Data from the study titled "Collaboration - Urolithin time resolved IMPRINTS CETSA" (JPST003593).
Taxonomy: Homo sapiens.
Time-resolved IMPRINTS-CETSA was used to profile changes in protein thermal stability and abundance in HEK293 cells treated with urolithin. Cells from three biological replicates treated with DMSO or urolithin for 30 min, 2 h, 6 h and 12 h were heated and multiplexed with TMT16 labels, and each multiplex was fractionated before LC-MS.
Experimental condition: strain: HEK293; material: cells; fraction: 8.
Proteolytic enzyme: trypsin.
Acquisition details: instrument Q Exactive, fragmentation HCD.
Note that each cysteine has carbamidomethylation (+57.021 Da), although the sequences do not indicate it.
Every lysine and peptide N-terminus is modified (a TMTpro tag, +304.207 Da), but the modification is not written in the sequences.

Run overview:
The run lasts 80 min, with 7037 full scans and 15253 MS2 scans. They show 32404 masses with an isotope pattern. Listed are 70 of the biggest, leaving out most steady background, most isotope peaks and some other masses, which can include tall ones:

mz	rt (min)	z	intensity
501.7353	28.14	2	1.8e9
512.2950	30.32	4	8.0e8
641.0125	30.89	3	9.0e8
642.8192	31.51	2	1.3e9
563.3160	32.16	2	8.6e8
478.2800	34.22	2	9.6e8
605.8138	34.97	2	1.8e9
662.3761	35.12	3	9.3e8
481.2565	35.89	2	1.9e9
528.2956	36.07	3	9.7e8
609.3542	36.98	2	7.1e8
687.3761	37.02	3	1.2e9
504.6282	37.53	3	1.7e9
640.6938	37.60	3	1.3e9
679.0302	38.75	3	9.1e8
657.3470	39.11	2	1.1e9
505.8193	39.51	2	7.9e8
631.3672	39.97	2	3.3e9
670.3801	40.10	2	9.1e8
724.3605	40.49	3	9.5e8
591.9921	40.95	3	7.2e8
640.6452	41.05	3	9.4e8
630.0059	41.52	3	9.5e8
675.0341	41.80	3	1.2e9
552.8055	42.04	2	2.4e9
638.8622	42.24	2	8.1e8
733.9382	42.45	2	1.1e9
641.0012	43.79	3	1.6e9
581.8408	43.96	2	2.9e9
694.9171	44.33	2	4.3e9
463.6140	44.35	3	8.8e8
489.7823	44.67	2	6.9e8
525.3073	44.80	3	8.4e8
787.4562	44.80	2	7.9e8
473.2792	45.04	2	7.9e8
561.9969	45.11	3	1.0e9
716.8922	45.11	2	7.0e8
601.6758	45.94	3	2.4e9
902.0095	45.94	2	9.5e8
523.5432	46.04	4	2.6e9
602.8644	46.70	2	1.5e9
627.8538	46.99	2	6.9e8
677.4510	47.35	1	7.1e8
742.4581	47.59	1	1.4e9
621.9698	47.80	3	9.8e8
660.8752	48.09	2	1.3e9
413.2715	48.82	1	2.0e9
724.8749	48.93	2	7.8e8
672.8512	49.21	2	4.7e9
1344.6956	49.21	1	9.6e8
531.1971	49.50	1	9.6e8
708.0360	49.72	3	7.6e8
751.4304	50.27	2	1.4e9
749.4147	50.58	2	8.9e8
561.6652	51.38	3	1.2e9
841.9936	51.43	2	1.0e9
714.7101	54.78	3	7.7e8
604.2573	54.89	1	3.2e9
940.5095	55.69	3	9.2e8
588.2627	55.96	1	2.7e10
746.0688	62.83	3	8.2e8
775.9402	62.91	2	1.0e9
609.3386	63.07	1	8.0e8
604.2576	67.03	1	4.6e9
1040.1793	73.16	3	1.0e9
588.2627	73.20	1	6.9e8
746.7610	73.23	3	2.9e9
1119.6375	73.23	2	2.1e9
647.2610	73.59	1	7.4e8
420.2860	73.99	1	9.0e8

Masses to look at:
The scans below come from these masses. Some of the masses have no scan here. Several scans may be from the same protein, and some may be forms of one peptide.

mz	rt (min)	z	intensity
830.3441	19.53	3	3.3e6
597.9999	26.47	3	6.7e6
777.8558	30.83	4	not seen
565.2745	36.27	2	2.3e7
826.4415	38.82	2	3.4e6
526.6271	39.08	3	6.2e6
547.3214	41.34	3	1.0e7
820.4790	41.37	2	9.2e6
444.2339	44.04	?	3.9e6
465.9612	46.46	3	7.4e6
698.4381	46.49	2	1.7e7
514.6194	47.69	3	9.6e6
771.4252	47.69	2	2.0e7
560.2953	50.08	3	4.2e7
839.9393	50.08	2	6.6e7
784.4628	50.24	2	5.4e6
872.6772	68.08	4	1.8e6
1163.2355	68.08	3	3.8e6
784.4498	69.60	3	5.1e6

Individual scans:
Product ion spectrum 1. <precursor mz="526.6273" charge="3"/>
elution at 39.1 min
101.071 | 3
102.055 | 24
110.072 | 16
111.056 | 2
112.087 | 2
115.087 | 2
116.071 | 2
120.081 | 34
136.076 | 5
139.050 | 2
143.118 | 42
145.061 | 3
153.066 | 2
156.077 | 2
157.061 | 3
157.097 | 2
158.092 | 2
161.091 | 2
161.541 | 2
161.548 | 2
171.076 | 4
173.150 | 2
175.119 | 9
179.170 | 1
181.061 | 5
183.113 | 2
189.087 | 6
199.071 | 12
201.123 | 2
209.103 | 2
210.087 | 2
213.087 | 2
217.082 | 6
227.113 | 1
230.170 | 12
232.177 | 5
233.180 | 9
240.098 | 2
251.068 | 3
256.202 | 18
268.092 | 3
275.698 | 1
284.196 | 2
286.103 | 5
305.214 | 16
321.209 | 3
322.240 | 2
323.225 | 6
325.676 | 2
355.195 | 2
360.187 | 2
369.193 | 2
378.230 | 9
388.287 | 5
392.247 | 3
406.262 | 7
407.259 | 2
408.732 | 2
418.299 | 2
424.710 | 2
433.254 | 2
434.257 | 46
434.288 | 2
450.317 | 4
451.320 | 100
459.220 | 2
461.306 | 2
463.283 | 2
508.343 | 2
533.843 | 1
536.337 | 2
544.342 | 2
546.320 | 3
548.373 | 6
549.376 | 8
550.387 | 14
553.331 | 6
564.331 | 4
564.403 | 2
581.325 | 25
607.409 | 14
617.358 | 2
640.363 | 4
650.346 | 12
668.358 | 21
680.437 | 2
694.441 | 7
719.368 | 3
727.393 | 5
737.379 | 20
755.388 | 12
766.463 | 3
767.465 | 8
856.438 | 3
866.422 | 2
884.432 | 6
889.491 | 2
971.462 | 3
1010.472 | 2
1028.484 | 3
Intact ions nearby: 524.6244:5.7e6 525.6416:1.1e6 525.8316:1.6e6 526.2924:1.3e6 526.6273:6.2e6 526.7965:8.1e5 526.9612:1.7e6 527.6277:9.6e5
Annotation:
451.320: y1
550.387: y2
275.698: y2²⁺
607.409: y3
694.441: y4
434.257: b1
581.325: b2
668.358: b3
755.388: b4
884.432: b5
971.462: b6
1028.484: b7
434.288: y1-NH3
650.346: b3-H2O
737.379: b4-H2O
866.422: b5-H2O
1010.472: b7-H2O
406.262: a1
553.331: a2
640.363: a3
727.393: a4
856.438: a5
145.061: internal SG
157.097: internal GV
189.087: internal SE-CO
199.071: internal SE-H2O
217.082: internal SE
102.055: Imm-E
120.081: Imm-F
305.214: whole tag
Top candidate: EFSSESGVK, 0.99
Protein: Zinc finger protein 512B (ZNF512B, Q96KM6)

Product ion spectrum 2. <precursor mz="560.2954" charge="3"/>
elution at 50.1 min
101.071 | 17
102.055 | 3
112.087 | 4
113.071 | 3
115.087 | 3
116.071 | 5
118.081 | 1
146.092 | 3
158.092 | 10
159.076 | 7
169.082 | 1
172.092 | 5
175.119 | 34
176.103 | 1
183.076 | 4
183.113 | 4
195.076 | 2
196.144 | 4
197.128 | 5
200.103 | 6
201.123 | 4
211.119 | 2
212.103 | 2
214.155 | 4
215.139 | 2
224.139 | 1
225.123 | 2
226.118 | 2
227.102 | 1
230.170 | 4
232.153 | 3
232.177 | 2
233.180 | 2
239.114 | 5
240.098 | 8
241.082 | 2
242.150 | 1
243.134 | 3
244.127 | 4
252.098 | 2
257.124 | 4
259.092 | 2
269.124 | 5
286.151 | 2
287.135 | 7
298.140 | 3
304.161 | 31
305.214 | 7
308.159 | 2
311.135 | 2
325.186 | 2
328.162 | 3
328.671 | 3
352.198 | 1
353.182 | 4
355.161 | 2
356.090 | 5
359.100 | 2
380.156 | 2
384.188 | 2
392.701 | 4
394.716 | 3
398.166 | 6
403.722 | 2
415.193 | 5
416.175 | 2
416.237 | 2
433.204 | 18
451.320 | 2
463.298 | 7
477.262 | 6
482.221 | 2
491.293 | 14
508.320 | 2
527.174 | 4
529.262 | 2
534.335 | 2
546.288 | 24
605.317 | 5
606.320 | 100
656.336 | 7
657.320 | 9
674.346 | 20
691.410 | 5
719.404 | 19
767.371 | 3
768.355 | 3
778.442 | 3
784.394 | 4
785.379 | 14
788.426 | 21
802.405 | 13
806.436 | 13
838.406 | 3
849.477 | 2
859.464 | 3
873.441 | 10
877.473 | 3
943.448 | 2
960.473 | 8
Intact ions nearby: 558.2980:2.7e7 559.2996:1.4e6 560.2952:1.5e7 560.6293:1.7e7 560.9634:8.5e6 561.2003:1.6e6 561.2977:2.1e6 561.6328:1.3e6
Annotation:
175.119: y1
304.161: y2
433.204: y3
546.288: y4
674.346: y5
802.405: y6
873.441: y7
960.473: y8
491.293: b1
606.320: b2
719.404: b3
806.436: b4
877.473: b5
158.092: y1-NH3
286.151: y2-H2O
287.135: y2-NH3
415.193: y3-H2O
416.175: y3-NH3
529.262: y4-NH3
656.336: y5-H2O
657.320: y5-NH3
328.671: y5-H2O²⁺
784.394: y6-H2O
785.379: y6-NH3
392.701: y6-H2O²⁺
943.448: y8-NH3
788.426: b4-H2O
859.464: b5-H2O
463.298: a1
691.410: a3
778.442: a4
849.477: a5
159.076: internal SA
183.113: internal LS-H2O
200.103: internal AQ
201.123: internal LS
214.155: internal QI-CO
215.139: internal IE-CO
225.123: internal IE-H2O
241.082: internal EE-H2O
242.150: internal QI
243.134: internal IE
257.124: internal QQ
259.092: internal EE
328.162: internal AQQ
101.071: Imm-Q
102.055: Imm-E
112.087: Imm-R-NH3
305.214: whole tag
Top candidate: WDLSAQQIEER, 0.99
Protein: Thimet oligopeptidase (THOP1, P52888)

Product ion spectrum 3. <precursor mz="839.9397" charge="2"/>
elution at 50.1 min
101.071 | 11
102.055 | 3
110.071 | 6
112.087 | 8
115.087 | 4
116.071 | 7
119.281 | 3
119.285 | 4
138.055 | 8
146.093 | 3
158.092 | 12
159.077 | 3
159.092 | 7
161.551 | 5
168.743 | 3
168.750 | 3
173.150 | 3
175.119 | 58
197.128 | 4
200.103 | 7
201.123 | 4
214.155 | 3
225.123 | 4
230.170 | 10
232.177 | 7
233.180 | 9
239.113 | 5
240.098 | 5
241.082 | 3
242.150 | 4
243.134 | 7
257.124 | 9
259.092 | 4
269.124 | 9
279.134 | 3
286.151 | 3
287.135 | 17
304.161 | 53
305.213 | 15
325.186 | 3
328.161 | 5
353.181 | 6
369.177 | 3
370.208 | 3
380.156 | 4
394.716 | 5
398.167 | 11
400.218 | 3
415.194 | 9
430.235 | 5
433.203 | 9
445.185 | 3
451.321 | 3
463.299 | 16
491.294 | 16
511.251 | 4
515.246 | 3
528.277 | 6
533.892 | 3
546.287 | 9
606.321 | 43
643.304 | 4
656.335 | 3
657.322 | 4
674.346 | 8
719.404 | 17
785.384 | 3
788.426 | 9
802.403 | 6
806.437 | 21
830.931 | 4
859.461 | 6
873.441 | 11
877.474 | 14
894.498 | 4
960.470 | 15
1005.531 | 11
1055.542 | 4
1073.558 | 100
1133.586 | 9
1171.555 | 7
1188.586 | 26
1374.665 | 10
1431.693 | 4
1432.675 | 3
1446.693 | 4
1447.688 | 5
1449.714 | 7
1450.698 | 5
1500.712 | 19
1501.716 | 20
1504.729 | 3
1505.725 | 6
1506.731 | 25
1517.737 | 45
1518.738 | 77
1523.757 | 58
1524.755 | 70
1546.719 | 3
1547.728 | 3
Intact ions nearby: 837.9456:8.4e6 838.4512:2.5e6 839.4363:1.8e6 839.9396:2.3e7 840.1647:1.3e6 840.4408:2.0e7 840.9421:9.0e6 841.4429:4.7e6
The same neutral mass as scan 2, at another charge and at about the same time. The peaks in common include that scan's y1, y2, y3, y4, y5, y6, y7 and y8.
Annotation:
175.119: y1
304.161: y2
433.203: y3
546.287: y4
674.346: y5
802.403: y6
873.441: y7
960.470: y8
1073.558: y9
1188.586: y10
491.294: b1
606.321: b2
719.404: b3
806.437: b4
877.474: b5
1005.531: b6
1133.586: b7
158.092: y1-NH3
286.151: y2-H2O
287.135: y2-NH3
415.194: y3-H2O
528.277: y4-H2O
656.335: y5-H2O
657.322: y5-NH3
785.384: y6-NH3
1055.542: y9-H2O
1171.555: y10-NH3
788.426: b4-H2O
859.461: b5-H2O
463.299: a1
830.931: p-H2O²⁺
159.077: internal SA
200.103: internal AQ
201.123: internal LS
214.155: internal QI-CO
225.123: internal IE-H2O
241.082: internal EE-H2O
242.150: internal QI
243.134: internal IE
257.124: internal QQ
259.092: internal EE
328.161: internal AQQ
370.208: internal QQI
400.218: internal LSAQ
101.071: Imm-Q
102.055: Imm-E
112.087: Imm-R-NH3
159.092: Imm-W
305.213: whole tag
Top candidate: WDLSAQQIEER, 0.99
Protein: Thimet oligopeptidase (THOP1, P52888)

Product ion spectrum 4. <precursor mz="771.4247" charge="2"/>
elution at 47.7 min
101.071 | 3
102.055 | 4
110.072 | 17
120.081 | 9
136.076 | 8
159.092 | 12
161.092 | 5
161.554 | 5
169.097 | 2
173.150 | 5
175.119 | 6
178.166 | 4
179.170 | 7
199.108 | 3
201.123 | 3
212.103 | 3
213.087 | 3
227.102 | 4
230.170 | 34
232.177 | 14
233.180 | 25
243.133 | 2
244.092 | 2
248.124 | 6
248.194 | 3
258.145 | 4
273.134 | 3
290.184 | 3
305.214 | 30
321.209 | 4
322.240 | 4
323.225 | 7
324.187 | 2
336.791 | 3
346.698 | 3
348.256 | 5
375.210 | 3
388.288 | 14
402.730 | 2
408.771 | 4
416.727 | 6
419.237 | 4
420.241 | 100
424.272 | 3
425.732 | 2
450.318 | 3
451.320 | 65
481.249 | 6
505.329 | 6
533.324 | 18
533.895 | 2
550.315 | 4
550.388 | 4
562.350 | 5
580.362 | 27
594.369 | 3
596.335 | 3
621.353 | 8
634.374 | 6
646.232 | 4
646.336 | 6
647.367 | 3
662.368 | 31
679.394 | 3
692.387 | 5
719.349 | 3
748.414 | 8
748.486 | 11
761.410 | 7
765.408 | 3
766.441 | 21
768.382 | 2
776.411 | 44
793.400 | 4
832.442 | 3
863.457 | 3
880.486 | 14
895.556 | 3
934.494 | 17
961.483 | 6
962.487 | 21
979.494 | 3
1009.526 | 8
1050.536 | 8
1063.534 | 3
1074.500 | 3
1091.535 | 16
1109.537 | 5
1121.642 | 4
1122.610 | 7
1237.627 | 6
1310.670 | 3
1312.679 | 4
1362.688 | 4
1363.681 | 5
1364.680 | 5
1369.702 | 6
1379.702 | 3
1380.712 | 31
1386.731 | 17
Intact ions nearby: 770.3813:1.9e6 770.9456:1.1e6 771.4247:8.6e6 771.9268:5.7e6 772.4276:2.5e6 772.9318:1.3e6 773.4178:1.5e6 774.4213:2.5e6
Annotation:
451.320: y1
580.362: y2
766.441: y3
880.486: y4
1009.526: y5
1122.610: y6
420.241: b1
533.324: b2
662.368: b3
776.411: b4
962.487: b5
1091.535: b6
562.350: y2-H2O
863.457: y4-NH3
1074.500: b6-NH3
505.329: a2
634.374: a3
748.414: a4
934.494: a5
1063.534: a6
243.133: internal LE
244.092: internal EN
102.055: Imm-E
159.092: Imm-W
305.214: whole tag
Top candidate: DLENWEK, 0.99
Protein: RNA polymerase II-associated protein 3 (RPAP3, Q9H6T3)

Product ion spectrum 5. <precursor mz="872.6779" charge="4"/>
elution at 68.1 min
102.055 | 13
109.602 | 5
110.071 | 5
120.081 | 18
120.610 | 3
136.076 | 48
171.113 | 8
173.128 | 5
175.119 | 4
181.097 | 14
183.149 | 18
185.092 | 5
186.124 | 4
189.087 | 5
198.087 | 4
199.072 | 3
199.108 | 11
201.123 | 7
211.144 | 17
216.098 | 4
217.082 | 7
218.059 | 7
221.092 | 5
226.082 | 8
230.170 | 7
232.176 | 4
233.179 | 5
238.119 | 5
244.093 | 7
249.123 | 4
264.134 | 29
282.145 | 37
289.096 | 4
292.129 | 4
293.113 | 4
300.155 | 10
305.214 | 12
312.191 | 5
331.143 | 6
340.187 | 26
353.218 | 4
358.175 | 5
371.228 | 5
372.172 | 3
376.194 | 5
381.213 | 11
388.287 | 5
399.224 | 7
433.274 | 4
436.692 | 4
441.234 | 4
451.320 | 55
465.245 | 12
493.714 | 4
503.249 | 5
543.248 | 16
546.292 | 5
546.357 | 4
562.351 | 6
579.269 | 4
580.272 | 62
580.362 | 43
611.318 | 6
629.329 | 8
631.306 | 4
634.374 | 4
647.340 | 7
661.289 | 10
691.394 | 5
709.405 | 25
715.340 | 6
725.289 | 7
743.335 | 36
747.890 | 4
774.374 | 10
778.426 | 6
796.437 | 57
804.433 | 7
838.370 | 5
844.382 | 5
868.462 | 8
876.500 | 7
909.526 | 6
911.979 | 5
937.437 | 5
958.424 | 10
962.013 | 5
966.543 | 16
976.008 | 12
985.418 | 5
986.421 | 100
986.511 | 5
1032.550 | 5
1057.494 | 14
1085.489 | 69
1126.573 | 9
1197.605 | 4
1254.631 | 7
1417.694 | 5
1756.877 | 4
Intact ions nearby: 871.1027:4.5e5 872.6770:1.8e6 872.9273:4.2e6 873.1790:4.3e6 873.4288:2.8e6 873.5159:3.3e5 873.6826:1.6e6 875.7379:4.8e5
Annotation:
451.320: y1
580.362: y2
709.405: y3
796.437: y4
909.526: y5
966.543: y6
1126.573: y7
1197.605: y8
1254.631: y9
1417.694: y10
1756.877: y13
465.245: b1
580.272: b2
743.335: b3
986.421: b5
1085.489: b6
562.351: y2-H2O
691.394: y3-H2O
778.426: y4-H2O
715.340: a3
958.424: a5
1057.494: a6
171.113: internal GL
173.128: internal TV-CO
181.097: internal PT-H2O
183.149: internal PL-CO
189.087: internal SE-CO
199.072: internal SE-H2O
199.108: internal PT
201.123: internal TV
211.144: internal PL
216.098: internal EN-CO
217.082: internal SE
218.059: internal CG
221.092: internal YG
226.082: internal EN-H2O
244.093: internal EN
249.123: internal FT
282.145: internal PTT-H2O
289.096: internal GAC
292.129: internal YGA
293.113: internal YE
300.155: internal PTT
312.191: internal TPL
331.143: internal CGL
340.187: internal PLE
399.224: internal VPTT
441.234: internal TPLE
503.249: internal PLEY
546.292: internal PTTVF
631.306: internal PLEYGA
647.340: internal PTTVFT
102.055: Imm-E
120.081: Imm-F
136.076: Imm-Y
305.214: whole tag
Top candidate: CDYENVPTTVFTPLEYGACGLSEEK, 0.99
Protein: Thioredoxin reductase 1, cytoplasmic (TXNRD1, Q16881)

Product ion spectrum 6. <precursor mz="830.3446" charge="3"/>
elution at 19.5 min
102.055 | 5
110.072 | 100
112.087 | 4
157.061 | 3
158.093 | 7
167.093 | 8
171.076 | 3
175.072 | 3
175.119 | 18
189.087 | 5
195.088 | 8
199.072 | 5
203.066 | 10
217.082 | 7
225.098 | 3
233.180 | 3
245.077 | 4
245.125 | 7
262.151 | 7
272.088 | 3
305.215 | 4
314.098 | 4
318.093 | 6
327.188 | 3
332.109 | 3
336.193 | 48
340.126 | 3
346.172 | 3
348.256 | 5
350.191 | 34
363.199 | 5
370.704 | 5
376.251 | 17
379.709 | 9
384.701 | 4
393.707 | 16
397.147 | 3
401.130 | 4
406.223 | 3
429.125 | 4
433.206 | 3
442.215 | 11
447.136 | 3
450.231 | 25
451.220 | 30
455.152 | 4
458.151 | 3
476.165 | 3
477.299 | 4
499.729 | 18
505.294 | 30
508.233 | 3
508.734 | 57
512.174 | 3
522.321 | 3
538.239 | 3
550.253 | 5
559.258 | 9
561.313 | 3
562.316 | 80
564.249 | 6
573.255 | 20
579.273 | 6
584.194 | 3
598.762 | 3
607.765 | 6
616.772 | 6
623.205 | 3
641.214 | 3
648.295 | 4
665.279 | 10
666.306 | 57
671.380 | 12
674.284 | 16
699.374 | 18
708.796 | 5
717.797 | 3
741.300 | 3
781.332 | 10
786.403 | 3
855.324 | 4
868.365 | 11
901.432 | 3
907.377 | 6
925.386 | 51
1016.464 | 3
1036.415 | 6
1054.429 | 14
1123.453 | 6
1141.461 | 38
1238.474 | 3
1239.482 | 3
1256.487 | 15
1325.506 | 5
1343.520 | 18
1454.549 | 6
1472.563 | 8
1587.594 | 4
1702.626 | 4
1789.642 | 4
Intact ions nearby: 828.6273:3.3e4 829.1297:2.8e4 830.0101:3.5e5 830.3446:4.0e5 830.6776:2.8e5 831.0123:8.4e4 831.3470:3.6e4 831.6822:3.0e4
Annotation:
175.119: y1
262.151: y2
363.199: y3
450.231: y4
579.273: y5
666.306: y6
781.332: y7
868.365: y8
925.386: y9
1054.429: y10
1141.461: y11
1256.487: y12
1343.520: y13
1472.563: y14
1587.594: y15
1702.626: y16
1789.642: y17
376.251: b1
505.294: b2
562.316: b3
699.374: b4
350.191: b4²⁺
786.403: b5
393.707: b5²⁺
901.432: b6
451.220: b6²⁺
1016.464: b7
508.734: b7²⁺
573.255: b8²⁺
616.772: b9²⁺
674.284: b10²⁺
717.797: b11²⁺
158.093: y1-NH3
245.125: y2-NH3
346.172: y3-NH3
433.206: y4-NH3
648.295: y6-H2O
907.377: y9-H2O
1036.415: y10-H2O
1123.453: y11-H2O
1238.474: y12-H2O
1325.506: y13-H2O
1454.549: y14-H2O
384.701: b5-H2O²⁺
442.215: b6-H2O²⁺
499.729: b7-H2O²⁺
564.249: b8-H2O²⁺
607.765: b9-H2O²⁺
665.279: b10-H2O²⁺
708.796: b11-H2O²⁺
348.256: a1
477.299: a2
671.380: a4
167.093: internal GH-CO
171.076: internal ST-H2O
175.072: internal SD-CO
189.087: internal ST
195.088: internal GH
199.072: internal ES-H2O
203.066: internal SD
217.082: internal ES
225.098: internal HS
245.077: internal DE
314.098: internal DES-H2O
318.093: internal SDD
332.109: internal DES
340.126: internal HSD
397.147: internal GHSD
447.136: internal SDDE
455.152: internal HSDD
102.055: Imm-E
110.072: Imm-H
112.087: Imm-R-NH3
305.215: whole tag
1239.482: y12-H2O 13C
Top candidate: AEGHSDDESDSEGSDSESTSR picked at isotope +1, 0.99
Protein: Serine/threonine-protein kinase 26 (STK26, Q9P289)

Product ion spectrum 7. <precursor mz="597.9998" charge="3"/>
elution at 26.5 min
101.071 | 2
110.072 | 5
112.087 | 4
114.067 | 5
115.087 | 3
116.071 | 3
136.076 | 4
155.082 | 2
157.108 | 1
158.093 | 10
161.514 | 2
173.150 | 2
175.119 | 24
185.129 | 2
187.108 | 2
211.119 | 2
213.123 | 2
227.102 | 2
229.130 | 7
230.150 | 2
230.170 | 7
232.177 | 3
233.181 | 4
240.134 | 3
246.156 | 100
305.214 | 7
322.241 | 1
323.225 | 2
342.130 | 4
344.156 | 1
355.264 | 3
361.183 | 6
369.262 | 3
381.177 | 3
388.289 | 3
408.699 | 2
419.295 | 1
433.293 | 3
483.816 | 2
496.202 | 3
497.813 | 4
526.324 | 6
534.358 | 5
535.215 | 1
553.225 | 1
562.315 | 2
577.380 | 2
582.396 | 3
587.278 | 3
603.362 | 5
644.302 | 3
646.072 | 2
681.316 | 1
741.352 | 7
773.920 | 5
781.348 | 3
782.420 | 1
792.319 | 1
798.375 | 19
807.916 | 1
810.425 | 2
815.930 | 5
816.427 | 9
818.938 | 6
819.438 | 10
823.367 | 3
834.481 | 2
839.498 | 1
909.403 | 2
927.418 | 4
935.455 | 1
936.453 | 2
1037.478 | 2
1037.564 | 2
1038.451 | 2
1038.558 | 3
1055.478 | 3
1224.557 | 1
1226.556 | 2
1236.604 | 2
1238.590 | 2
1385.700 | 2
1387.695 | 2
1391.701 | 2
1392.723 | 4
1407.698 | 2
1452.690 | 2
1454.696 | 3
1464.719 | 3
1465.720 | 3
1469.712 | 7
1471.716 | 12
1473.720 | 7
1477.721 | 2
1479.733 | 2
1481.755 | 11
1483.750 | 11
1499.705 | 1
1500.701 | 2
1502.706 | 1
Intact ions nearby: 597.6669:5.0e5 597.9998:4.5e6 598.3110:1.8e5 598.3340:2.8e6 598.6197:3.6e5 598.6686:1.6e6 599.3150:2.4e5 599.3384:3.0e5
Annotation:
175.119: y1
246.156: y2
361.183: y3
587.278: y5
644.302: y6
741.352: y7
798.375: y8
927.418: y9
1055.478: y10
369.262: b1²⁺
433.293: b2²⁺
497.813: b3²⁺
526.324: b4²⁺
603.362: b6²⁺
773.920: b9²⁺
157.108: y1-H2O
158.093: y1-NH3
229.130: y2-NH3
344.156: y3-NH3
781.348: y8-NH3
909.403: y9-H2O
1038.451: y10-NH3
155.082: internal GP
227.102: internal PE
342.130: internal PED
381.177: internal PGPE
496.202: internal PGPED
101.071: Imm-Q
112.087: Imm-R-NH3
305.214: whole tag
Top candidate: KQEGPGPEDAR, 0.99
Protein: Zinc finger protein 512B (ZNF512B, Q96KM6)

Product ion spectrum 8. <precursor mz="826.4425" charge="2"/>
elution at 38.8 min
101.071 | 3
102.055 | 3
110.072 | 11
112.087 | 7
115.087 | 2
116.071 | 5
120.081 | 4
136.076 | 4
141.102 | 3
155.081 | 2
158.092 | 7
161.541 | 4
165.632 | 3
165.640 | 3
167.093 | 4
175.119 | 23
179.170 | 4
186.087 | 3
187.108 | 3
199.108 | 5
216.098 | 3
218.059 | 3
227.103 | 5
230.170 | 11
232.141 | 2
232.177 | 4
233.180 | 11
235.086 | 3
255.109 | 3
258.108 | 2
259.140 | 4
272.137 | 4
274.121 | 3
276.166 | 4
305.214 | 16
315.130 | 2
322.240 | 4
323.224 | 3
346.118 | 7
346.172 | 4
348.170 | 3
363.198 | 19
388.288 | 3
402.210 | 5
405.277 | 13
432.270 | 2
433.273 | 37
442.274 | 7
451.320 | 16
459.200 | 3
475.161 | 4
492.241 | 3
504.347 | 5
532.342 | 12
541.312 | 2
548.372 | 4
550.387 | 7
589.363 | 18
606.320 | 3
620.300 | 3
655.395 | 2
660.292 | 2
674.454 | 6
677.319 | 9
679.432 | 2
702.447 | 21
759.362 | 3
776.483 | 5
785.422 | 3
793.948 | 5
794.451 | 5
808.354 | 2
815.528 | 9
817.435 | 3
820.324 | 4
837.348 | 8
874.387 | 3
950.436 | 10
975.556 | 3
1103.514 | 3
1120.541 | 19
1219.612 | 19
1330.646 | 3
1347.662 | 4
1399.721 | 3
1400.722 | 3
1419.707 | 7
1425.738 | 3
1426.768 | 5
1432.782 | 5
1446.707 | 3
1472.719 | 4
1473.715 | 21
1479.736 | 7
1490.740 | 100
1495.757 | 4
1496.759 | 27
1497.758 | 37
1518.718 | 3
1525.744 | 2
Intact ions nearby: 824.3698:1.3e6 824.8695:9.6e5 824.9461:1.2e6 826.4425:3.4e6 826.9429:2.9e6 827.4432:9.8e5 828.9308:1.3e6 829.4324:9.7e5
Annotation:
175.119: y1
276.166: y2
363.198: y3
492.241: y4
620.300: y5
677.319: y6
837.348: y7
950.436: y8
1120.541: y10
1219.612: y11
433.273: b1
532.342: b2
589.363: b3
702.447: b4
815.528: b5
975.556: b6
158.092: y1-NH3
259.140: y2-NH3
346.172: y3-NH3
660.292: y6-NH3
820.324: y7-NH3
1103.514: y10-NH3
405.277: a1
504.347: a2
674.454: a4
817.435: p-H2O²⁺
315.130: internal GQE
346.118: internal CGQ
459.200: internal ICGQ
475.161: internal CGQE
101.071: Imm-Q
102.055: Imm-E
112.087: Imm-R-NH3
305.214: whole tag
Top candidate: QVGIICGQESTR, 0.99
Protein: TGF-beta-activated kinase 1 and MAP3K7-binding protein 1 (TAB1, Q15750)

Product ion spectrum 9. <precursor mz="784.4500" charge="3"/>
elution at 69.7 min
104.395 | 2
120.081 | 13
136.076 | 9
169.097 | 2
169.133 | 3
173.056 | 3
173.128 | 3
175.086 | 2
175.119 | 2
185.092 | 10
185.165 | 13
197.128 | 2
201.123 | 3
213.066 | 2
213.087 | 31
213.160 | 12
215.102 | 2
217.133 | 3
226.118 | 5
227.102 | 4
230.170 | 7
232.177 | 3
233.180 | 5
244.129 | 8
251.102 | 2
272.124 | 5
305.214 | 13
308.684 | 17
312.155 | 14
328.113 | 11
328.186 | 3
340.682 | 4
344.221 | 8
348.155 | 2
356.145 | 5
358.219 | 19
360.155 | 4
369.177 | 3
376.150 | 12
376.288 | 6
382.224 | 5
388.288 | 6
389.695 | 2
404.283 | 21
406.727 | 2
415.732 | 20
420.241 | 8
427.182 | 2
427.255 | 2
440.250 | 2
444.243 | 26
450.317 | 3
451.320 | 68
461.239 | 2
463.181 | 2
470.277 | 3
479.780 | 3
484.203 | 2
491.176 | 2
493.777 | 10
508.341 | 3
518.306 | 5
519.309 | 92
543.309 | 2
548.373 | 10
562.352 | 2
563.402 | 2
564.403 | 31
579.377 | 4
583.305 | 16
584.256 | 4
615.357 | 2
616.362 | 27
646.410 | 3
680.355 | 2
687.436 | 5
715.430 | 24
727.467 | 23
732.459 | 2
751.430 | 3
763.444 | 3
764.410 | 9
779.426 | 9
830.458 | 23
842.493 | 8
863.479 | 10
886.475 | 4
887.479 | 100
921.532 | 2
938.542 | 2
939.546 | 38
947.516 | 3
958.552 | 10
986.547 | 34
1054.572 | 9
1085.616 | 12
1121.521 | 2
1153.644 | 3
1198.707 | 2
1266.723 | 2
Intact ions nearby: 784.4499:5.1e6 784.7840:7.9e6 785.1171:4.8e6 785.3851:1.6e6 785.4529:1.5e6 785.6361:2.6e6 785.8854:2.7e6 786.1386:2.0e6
Annotation:
451.320: y1
564.403: y2
727.467: y3
842.493: y4
939.546: y5
470.277: y5²⁺
1054.572: y6
1153.644: y7
1266.723: y8
404.283: b1
519.309: b2
616.362: b3
715.430: b4
830.458: b5
887.479: b6
986.547: b7
1085.616: b8
1198.707: b9
921.532: y5-H2O
376.288: a1
687.436: a4
958.552: a7
169.133: internal PV-CO
173.056: internal DG
185.092: internal DP-CO
185.165: internal VL-CO
197.128: internal PV
213.087: internal DP
213.160: internal VL
215.102: internal VD
272.124: internal VDG
312.155: internal DPV
328.113: internal DPD
328.186: internal LVD
369.177: internal PVDG
376.150: internal PDY
427.182: internal DPVD
427.255: internal VLVD
491.176: internal DPDY
136.076: Imm-Y
305.214: whole tag
Top candidate: VDPVDGVVLVDPDYLK, 0.99
Protein: Beta-arrestin-2 (ARRB2, P32121)

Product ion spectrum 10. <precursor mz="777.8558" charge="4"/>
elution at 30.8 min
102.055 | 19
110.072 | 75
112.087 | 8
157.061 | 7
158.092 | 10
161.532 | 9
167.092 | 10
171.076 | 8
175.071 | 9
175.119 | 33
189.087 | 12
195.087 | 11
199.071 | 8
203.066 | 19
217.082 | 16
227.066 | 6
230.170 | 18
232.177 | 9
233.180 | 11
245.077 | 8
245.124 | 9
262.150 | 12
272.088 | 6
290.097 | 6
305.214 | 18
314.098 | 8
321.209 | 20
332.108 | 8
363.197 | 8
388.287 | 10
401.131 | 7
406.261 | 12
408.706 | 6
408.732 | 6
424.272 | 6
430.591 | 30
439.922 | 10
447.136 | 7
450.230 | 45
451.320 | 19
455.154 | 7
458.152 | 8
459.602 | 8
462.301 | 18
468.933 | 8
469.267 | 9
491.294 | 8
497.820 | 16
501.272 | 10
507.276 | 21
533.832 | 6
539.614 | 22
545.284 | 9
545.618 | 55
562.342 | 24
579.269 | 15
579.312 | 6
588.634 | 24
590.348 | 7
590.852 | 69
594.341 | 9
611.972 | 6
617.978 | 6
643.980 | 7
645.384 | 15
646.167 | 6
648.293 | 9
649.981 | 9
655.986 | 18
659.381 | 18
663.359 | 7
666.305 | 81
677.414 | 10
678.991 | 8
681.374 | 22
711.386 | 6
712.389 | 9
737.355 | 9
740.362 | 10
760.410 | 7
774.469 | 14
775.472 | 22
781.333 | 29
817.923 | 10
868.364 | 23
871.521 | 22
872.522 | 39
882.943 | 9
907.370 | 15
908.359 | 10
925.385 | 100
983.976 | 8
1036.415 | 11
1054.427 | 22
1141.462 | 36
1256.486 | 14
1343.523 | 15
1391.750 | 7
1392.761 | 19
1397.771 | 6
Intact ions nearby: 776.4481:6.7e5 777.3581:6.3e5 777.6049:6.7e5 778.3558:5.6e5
Annotation:
175.119: y1
262.150: y2
363.197: y3
450.230: y4
579.269: y5
666.305: y6
781.333: y7
868.364: y8
925.385: y9
1054.427: y10
1141.462: y11
1256.486: y12
1343.523: y13
491.294: b1
462.301: b2²⁺
497.820: b3²⁺
562.342: b4²⁺
590.852: b5²⁺
659.381: b6²⁺
439.922: b6³⁺
468.933: b7³⁺
760.410: b8²⁺
507.276: b8³⁺
817.923: b9²⁺
545.618: b9³⁺
588.634: b10³⁺
655.986: b12³⁺
158.092: y1-NH3
245.124: y2-NH3
648.293: y6-H2O
907.370: y9-H2O
908.359: y9-NH3
1036.415: y10-H2O
167.092: internal GH-CO
171.076: internal ST-H2O
175.071: internal SD-CO
189.087: internal ST
195.087: internal GH
199.071: internal ES-H2O
203.066: internal SD
217.082: internal ES
227.066: internal DE-H2O
245.077: internal DE
272.088: internal SDS-H2O
290.097: internal SDS
314.098: internal DES-H2O
332.108: internal DES
447.136: internal SDDE
455.154: internal HSDD
102.055: Imm-E
110.072: Imm-H
112.087: Imm-R-NH3
305.214: whole tag
469.267: b7³⁺ 13C
Top candidate: WKAEGHSDDESDSEGSDSESTSR picked at isotope +2, 0.99
Protein: Serine/threonine-protein kinase 26 (STK26, Q9P289)

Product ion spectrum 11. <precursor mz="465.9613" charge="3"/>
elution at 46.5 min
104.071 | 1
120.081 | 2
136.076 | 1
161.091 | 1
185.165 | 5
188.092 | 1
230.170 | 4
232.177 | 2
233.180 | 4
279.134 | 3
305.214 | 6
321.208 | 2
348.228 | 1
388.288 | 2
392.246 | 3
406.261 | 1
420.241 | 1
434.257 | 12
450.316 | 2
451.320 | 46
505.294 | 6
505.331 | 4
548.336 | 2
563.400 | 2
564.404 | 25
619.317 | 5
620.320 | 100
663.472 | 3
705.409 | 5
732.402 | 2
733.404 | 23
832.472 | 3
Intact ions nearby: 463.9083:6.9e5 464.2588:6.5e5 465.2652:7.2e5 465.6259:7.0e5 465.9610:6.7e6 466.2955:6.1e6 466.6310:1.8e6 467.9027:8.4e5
Annotation:
451.320: y1
564.404: y2
663.472: y3
434.257: b1
505.294: b2
620.320: b3
733.404: b4
832.472: b5
406.261: a1
705.409: a4
305.214: whole tag
Top candidate: EADIVIK, 0.98
Protein: RNA polymerase II-associated protein 3 (RPAP3, Q9H6T3)

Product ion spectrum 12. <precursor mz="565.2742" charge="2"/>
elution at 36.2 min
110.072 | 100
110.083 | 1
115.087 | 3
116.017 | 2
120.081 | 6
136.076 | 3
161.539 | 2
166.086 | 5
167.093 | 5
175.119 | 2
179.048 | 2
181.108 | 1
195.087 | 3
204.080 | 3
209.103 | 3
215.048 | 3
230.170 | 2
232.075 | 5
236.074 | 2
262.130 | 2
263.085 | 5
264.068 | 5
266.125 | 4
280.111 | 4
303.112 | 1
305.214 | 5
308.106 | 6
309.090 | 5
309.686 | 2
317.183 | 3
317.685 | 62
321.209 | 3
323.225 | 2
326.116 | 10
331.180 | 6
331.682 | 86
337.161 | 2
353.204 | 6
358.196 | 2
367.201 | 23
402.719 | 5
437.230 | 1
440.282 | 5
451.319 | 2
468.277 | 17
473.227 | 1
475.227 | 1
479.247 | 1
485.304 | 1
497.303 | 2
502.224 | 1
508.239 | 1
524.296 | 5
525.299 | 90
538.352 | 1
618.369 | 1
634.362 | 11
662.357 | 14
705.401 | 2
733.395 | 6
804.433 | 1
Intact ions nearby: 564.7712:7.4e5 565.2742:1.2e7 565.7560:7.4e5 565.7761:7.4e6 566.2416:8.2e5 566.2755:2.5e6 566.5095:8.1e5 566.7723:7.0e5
Annotation:
166.086: y1
326.116: y2
468.277: b1
525.299: b2
662.357: b3
733.395: b4
367.201: b4²⁺
804.433: b5
402.719: b5²⁺
308.106: y2-H2O
358.196: b4-H2O²⁺
440.282: a1
497.303: a2
634.362: a3
705.401: a4
167.093: internal GH-CO
181.108: internal HA-CO
195.087: internal GH
204.080: internal AC-CO
209.103: internal HA
232.075: internal AC
266.125: internal GHA
303.112: internal AAC
337.161: internal GHAA
110.072: Imm-H
120.081: Imm-F
136.076: Imm-Y
305.214: whole tag
Top candidate: YGHAACF, 0.98
Protein: Thimet oligopeptidase (THOP1, P52888)

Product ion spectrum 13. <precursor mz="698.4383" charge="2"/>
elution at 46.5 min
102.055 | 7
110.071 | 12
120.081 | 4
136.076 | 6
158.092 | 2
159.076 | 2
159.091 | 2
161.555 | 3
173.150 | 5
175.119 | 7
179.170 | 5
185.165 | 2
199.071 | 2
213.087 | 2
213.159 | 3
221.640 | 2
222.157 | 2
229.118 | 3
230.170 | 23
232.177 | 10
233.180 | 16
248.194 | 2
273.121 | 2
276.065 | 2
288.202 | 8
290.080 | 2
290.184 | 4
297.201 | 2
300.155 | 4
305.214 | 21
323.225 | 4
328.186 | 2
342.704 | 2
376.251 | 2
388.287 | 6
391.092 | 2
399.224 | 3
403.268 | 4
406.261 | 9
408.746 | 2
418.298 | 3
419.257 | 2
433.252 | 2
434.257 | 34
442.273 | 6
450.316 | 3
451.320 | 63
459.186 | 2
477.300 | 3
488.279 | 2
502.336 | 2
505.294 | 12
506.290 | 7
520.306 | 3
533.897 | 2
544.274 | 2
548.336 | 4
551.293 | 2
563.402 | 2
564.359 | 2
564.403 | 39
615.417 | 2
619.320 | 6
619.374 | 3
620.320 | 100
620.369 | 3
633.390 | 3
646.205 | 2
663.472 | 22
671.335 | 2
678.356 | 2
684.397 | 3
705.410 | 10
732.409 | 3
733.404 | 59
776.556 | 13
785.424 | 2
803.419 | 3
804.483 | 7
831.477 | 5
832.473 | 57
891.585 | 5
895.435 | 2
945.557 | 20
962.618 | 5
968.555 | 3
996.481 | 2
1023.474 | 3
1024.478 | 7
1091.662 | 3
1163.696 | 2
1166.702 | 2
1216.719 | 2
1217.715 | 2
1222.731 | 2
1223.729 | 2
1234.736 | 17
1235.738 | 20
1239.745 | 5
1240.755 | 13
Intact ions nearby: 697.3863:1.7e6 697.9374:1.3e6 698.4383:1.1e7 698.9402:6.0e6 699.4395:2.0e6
The same neutral mass as scan 11, in a different charge state and at about the same time. Recurring here: that scan's b1, b2, b3, b4, b5, y1, y2 and y3.
Annotation:
451.320: y1
564.403: y2
663.472: y3
776.556: y4
891.585: y5
962.618: y6
434.257: b1
505.294: b2
620.320: b3
733.404: b4
832.473: b5
945.557: b6
406.261: a1
477.300: a2
705.410: a4
804.483: a5
185.165: internal IV-CO
213.159: internal IV
229.118: internal DI
300.155: internal ADI
328.186: internal DIV
399.224: internal ADIV
102.055: Imm-E
305.214: whole tag
Top candidate: EADIVIK, 0.99
Protein: RNA polymerase II-associated protein 3 (RPAP3, Q9H6T3)

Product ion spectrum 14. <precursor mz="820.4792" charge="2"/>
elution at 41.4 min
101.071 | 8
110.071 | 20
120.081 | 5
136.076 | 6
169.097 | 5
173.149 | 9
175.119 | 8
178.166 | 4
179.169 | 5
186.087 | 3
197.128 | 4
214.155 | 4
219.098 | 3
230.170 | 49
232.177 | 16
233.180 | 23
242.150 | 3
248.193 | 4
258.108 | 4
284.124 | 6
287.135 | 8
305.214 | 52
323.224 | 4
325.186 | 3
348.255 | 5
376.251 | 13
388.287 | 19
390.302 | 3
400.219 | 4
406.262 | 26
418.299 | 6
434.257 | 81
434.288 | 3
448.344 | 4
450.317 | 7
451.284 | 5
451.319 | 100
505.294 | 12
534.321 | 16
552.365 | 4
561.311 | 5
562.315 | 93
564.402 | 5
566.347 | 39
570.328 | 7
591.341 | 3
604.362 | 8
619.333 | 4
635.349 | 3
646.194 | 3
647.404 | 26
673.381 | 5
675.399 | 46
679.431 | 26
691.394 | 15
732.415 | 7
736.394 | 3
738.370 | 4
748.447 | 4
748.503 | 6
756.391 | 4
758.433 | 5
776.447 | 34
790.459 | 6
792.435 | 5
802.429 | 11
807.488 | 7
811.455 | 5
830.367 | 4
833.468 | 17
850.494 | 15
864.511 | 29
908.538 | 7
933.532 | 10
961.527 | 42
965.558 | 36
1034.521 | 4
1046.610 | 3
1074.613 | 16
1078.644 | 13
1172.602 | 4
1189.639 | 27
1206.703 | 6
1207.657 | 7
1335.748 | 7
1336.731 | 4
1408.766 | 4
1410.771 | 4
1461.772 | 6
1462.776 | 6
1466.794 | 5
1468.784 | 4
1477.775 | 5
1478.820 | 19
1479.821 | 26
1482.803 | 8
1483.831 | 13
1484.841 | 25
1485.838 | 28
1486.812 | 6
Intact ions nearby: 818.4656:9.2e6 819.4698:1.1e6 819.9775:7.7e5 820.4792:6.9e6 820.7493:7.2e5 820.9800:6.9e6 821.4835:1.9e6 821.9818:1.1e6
Annotation:
451.319: y1
566.347: y2
679.431: y3
807.488: y4
864.511: y5
965.558: y6
1078.644: y7
1206.703: y8
434.257: b1
562.315: b2
675.399: b3
776.447: b4
833.468: b5
961.527: b6
1074.613: b7
1189.639: b8
434.288: y1-NH3
790.459: y4-NH3
758.433: b4-H2O
1172.602: b8-NH3
406.262: a1
534.321: a2
647.404: a3
748.447: a4
933.532: a6
1046.610: a7
186.087: internal GQ
214.155: internal QI-CO
242.150: internal QI
287.135: internal TGQ
400.219: internal QITG
101.071: Imm-Q
305.214: whole tag
Top candidate: EQITGQIDK, 0.99
Protein: E3 ubiquitin-protein ligase RBBP6 (RBBP6, Q7Z6E9)

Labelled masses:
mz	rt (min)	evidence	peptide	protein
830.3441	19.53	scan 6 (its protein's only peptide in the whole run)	AEGHSDDESDSEGSDSESTSR picked at isotope +1	STK26 (rests on one peptide)
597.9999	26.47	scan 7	KQEGPGPEDAR	ZNF512B
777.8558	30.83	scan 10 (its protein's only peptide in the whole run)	WKAEGHSDDESDSEGSDSESTSR picked at isotope +2	STK26 (rests on one peptide)
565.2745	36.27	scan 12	YGHAACF	THOP1
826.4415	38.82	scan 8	QVGIICGQESTR	TAB1
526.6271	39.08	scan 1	EFSSESGVK	ZNF512B
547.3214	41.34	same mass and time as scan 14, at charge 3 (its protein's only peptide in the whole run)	EQITGQIDK	RBBP6 (rests on one peptide)
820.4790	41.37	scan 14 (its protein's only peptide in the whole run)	EQITGQIDK	RBBP6 (rests on one peptide)
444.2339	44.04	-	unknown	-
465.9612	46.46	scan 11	EADIVIK	RPAP3
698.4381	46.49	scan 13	EADIVIK	RPAP3
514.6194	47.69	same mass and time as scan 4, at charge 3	DLENWEK	RPAP3
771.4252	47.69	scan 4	DLENWEK	RPAP3
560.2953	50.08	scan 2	WDLSAQQIEER	THOP1
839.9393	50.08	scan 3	WDLSAQQIEER	THOP1
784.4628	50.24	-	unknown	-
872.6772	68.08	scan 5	CDYENVPTTVFTPLEYGACGLSEEK	TXNRD1
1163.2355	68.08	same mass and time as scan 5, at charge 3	CDYENVPTTVFTPLEYGACGLSEEK	TXNRD1
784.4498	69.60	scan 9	VDPVDGVVLVDPDYLK	ARRB2

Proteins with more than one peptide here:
- Scans 1 and 7: 2 peptides of Zinc finger protein 512B (ZNF512B, Q96KM6). These scans cover residues 460-470 and 792-800 of its 892 residues.
- Scans 2, 3 and 12: 2 peptides of Thimet oligopeptidase (THOP1, P52888). These scans cover residues 26-36 and 422-428 of its 689 residues.
- Scans 4, 11 and 13: 2 peptides of RNA polymerase II-associated protein 3 (RPAP3, Q9H6T3). These scans cover residues 27-33 and 258-264 of its 665 residues.
- Scans 6 and 10: 2 peptides of Serine/threonine-protein kinase 26 (STK26, Q9P289). These scans cover residues 294-316 of its 416 residues.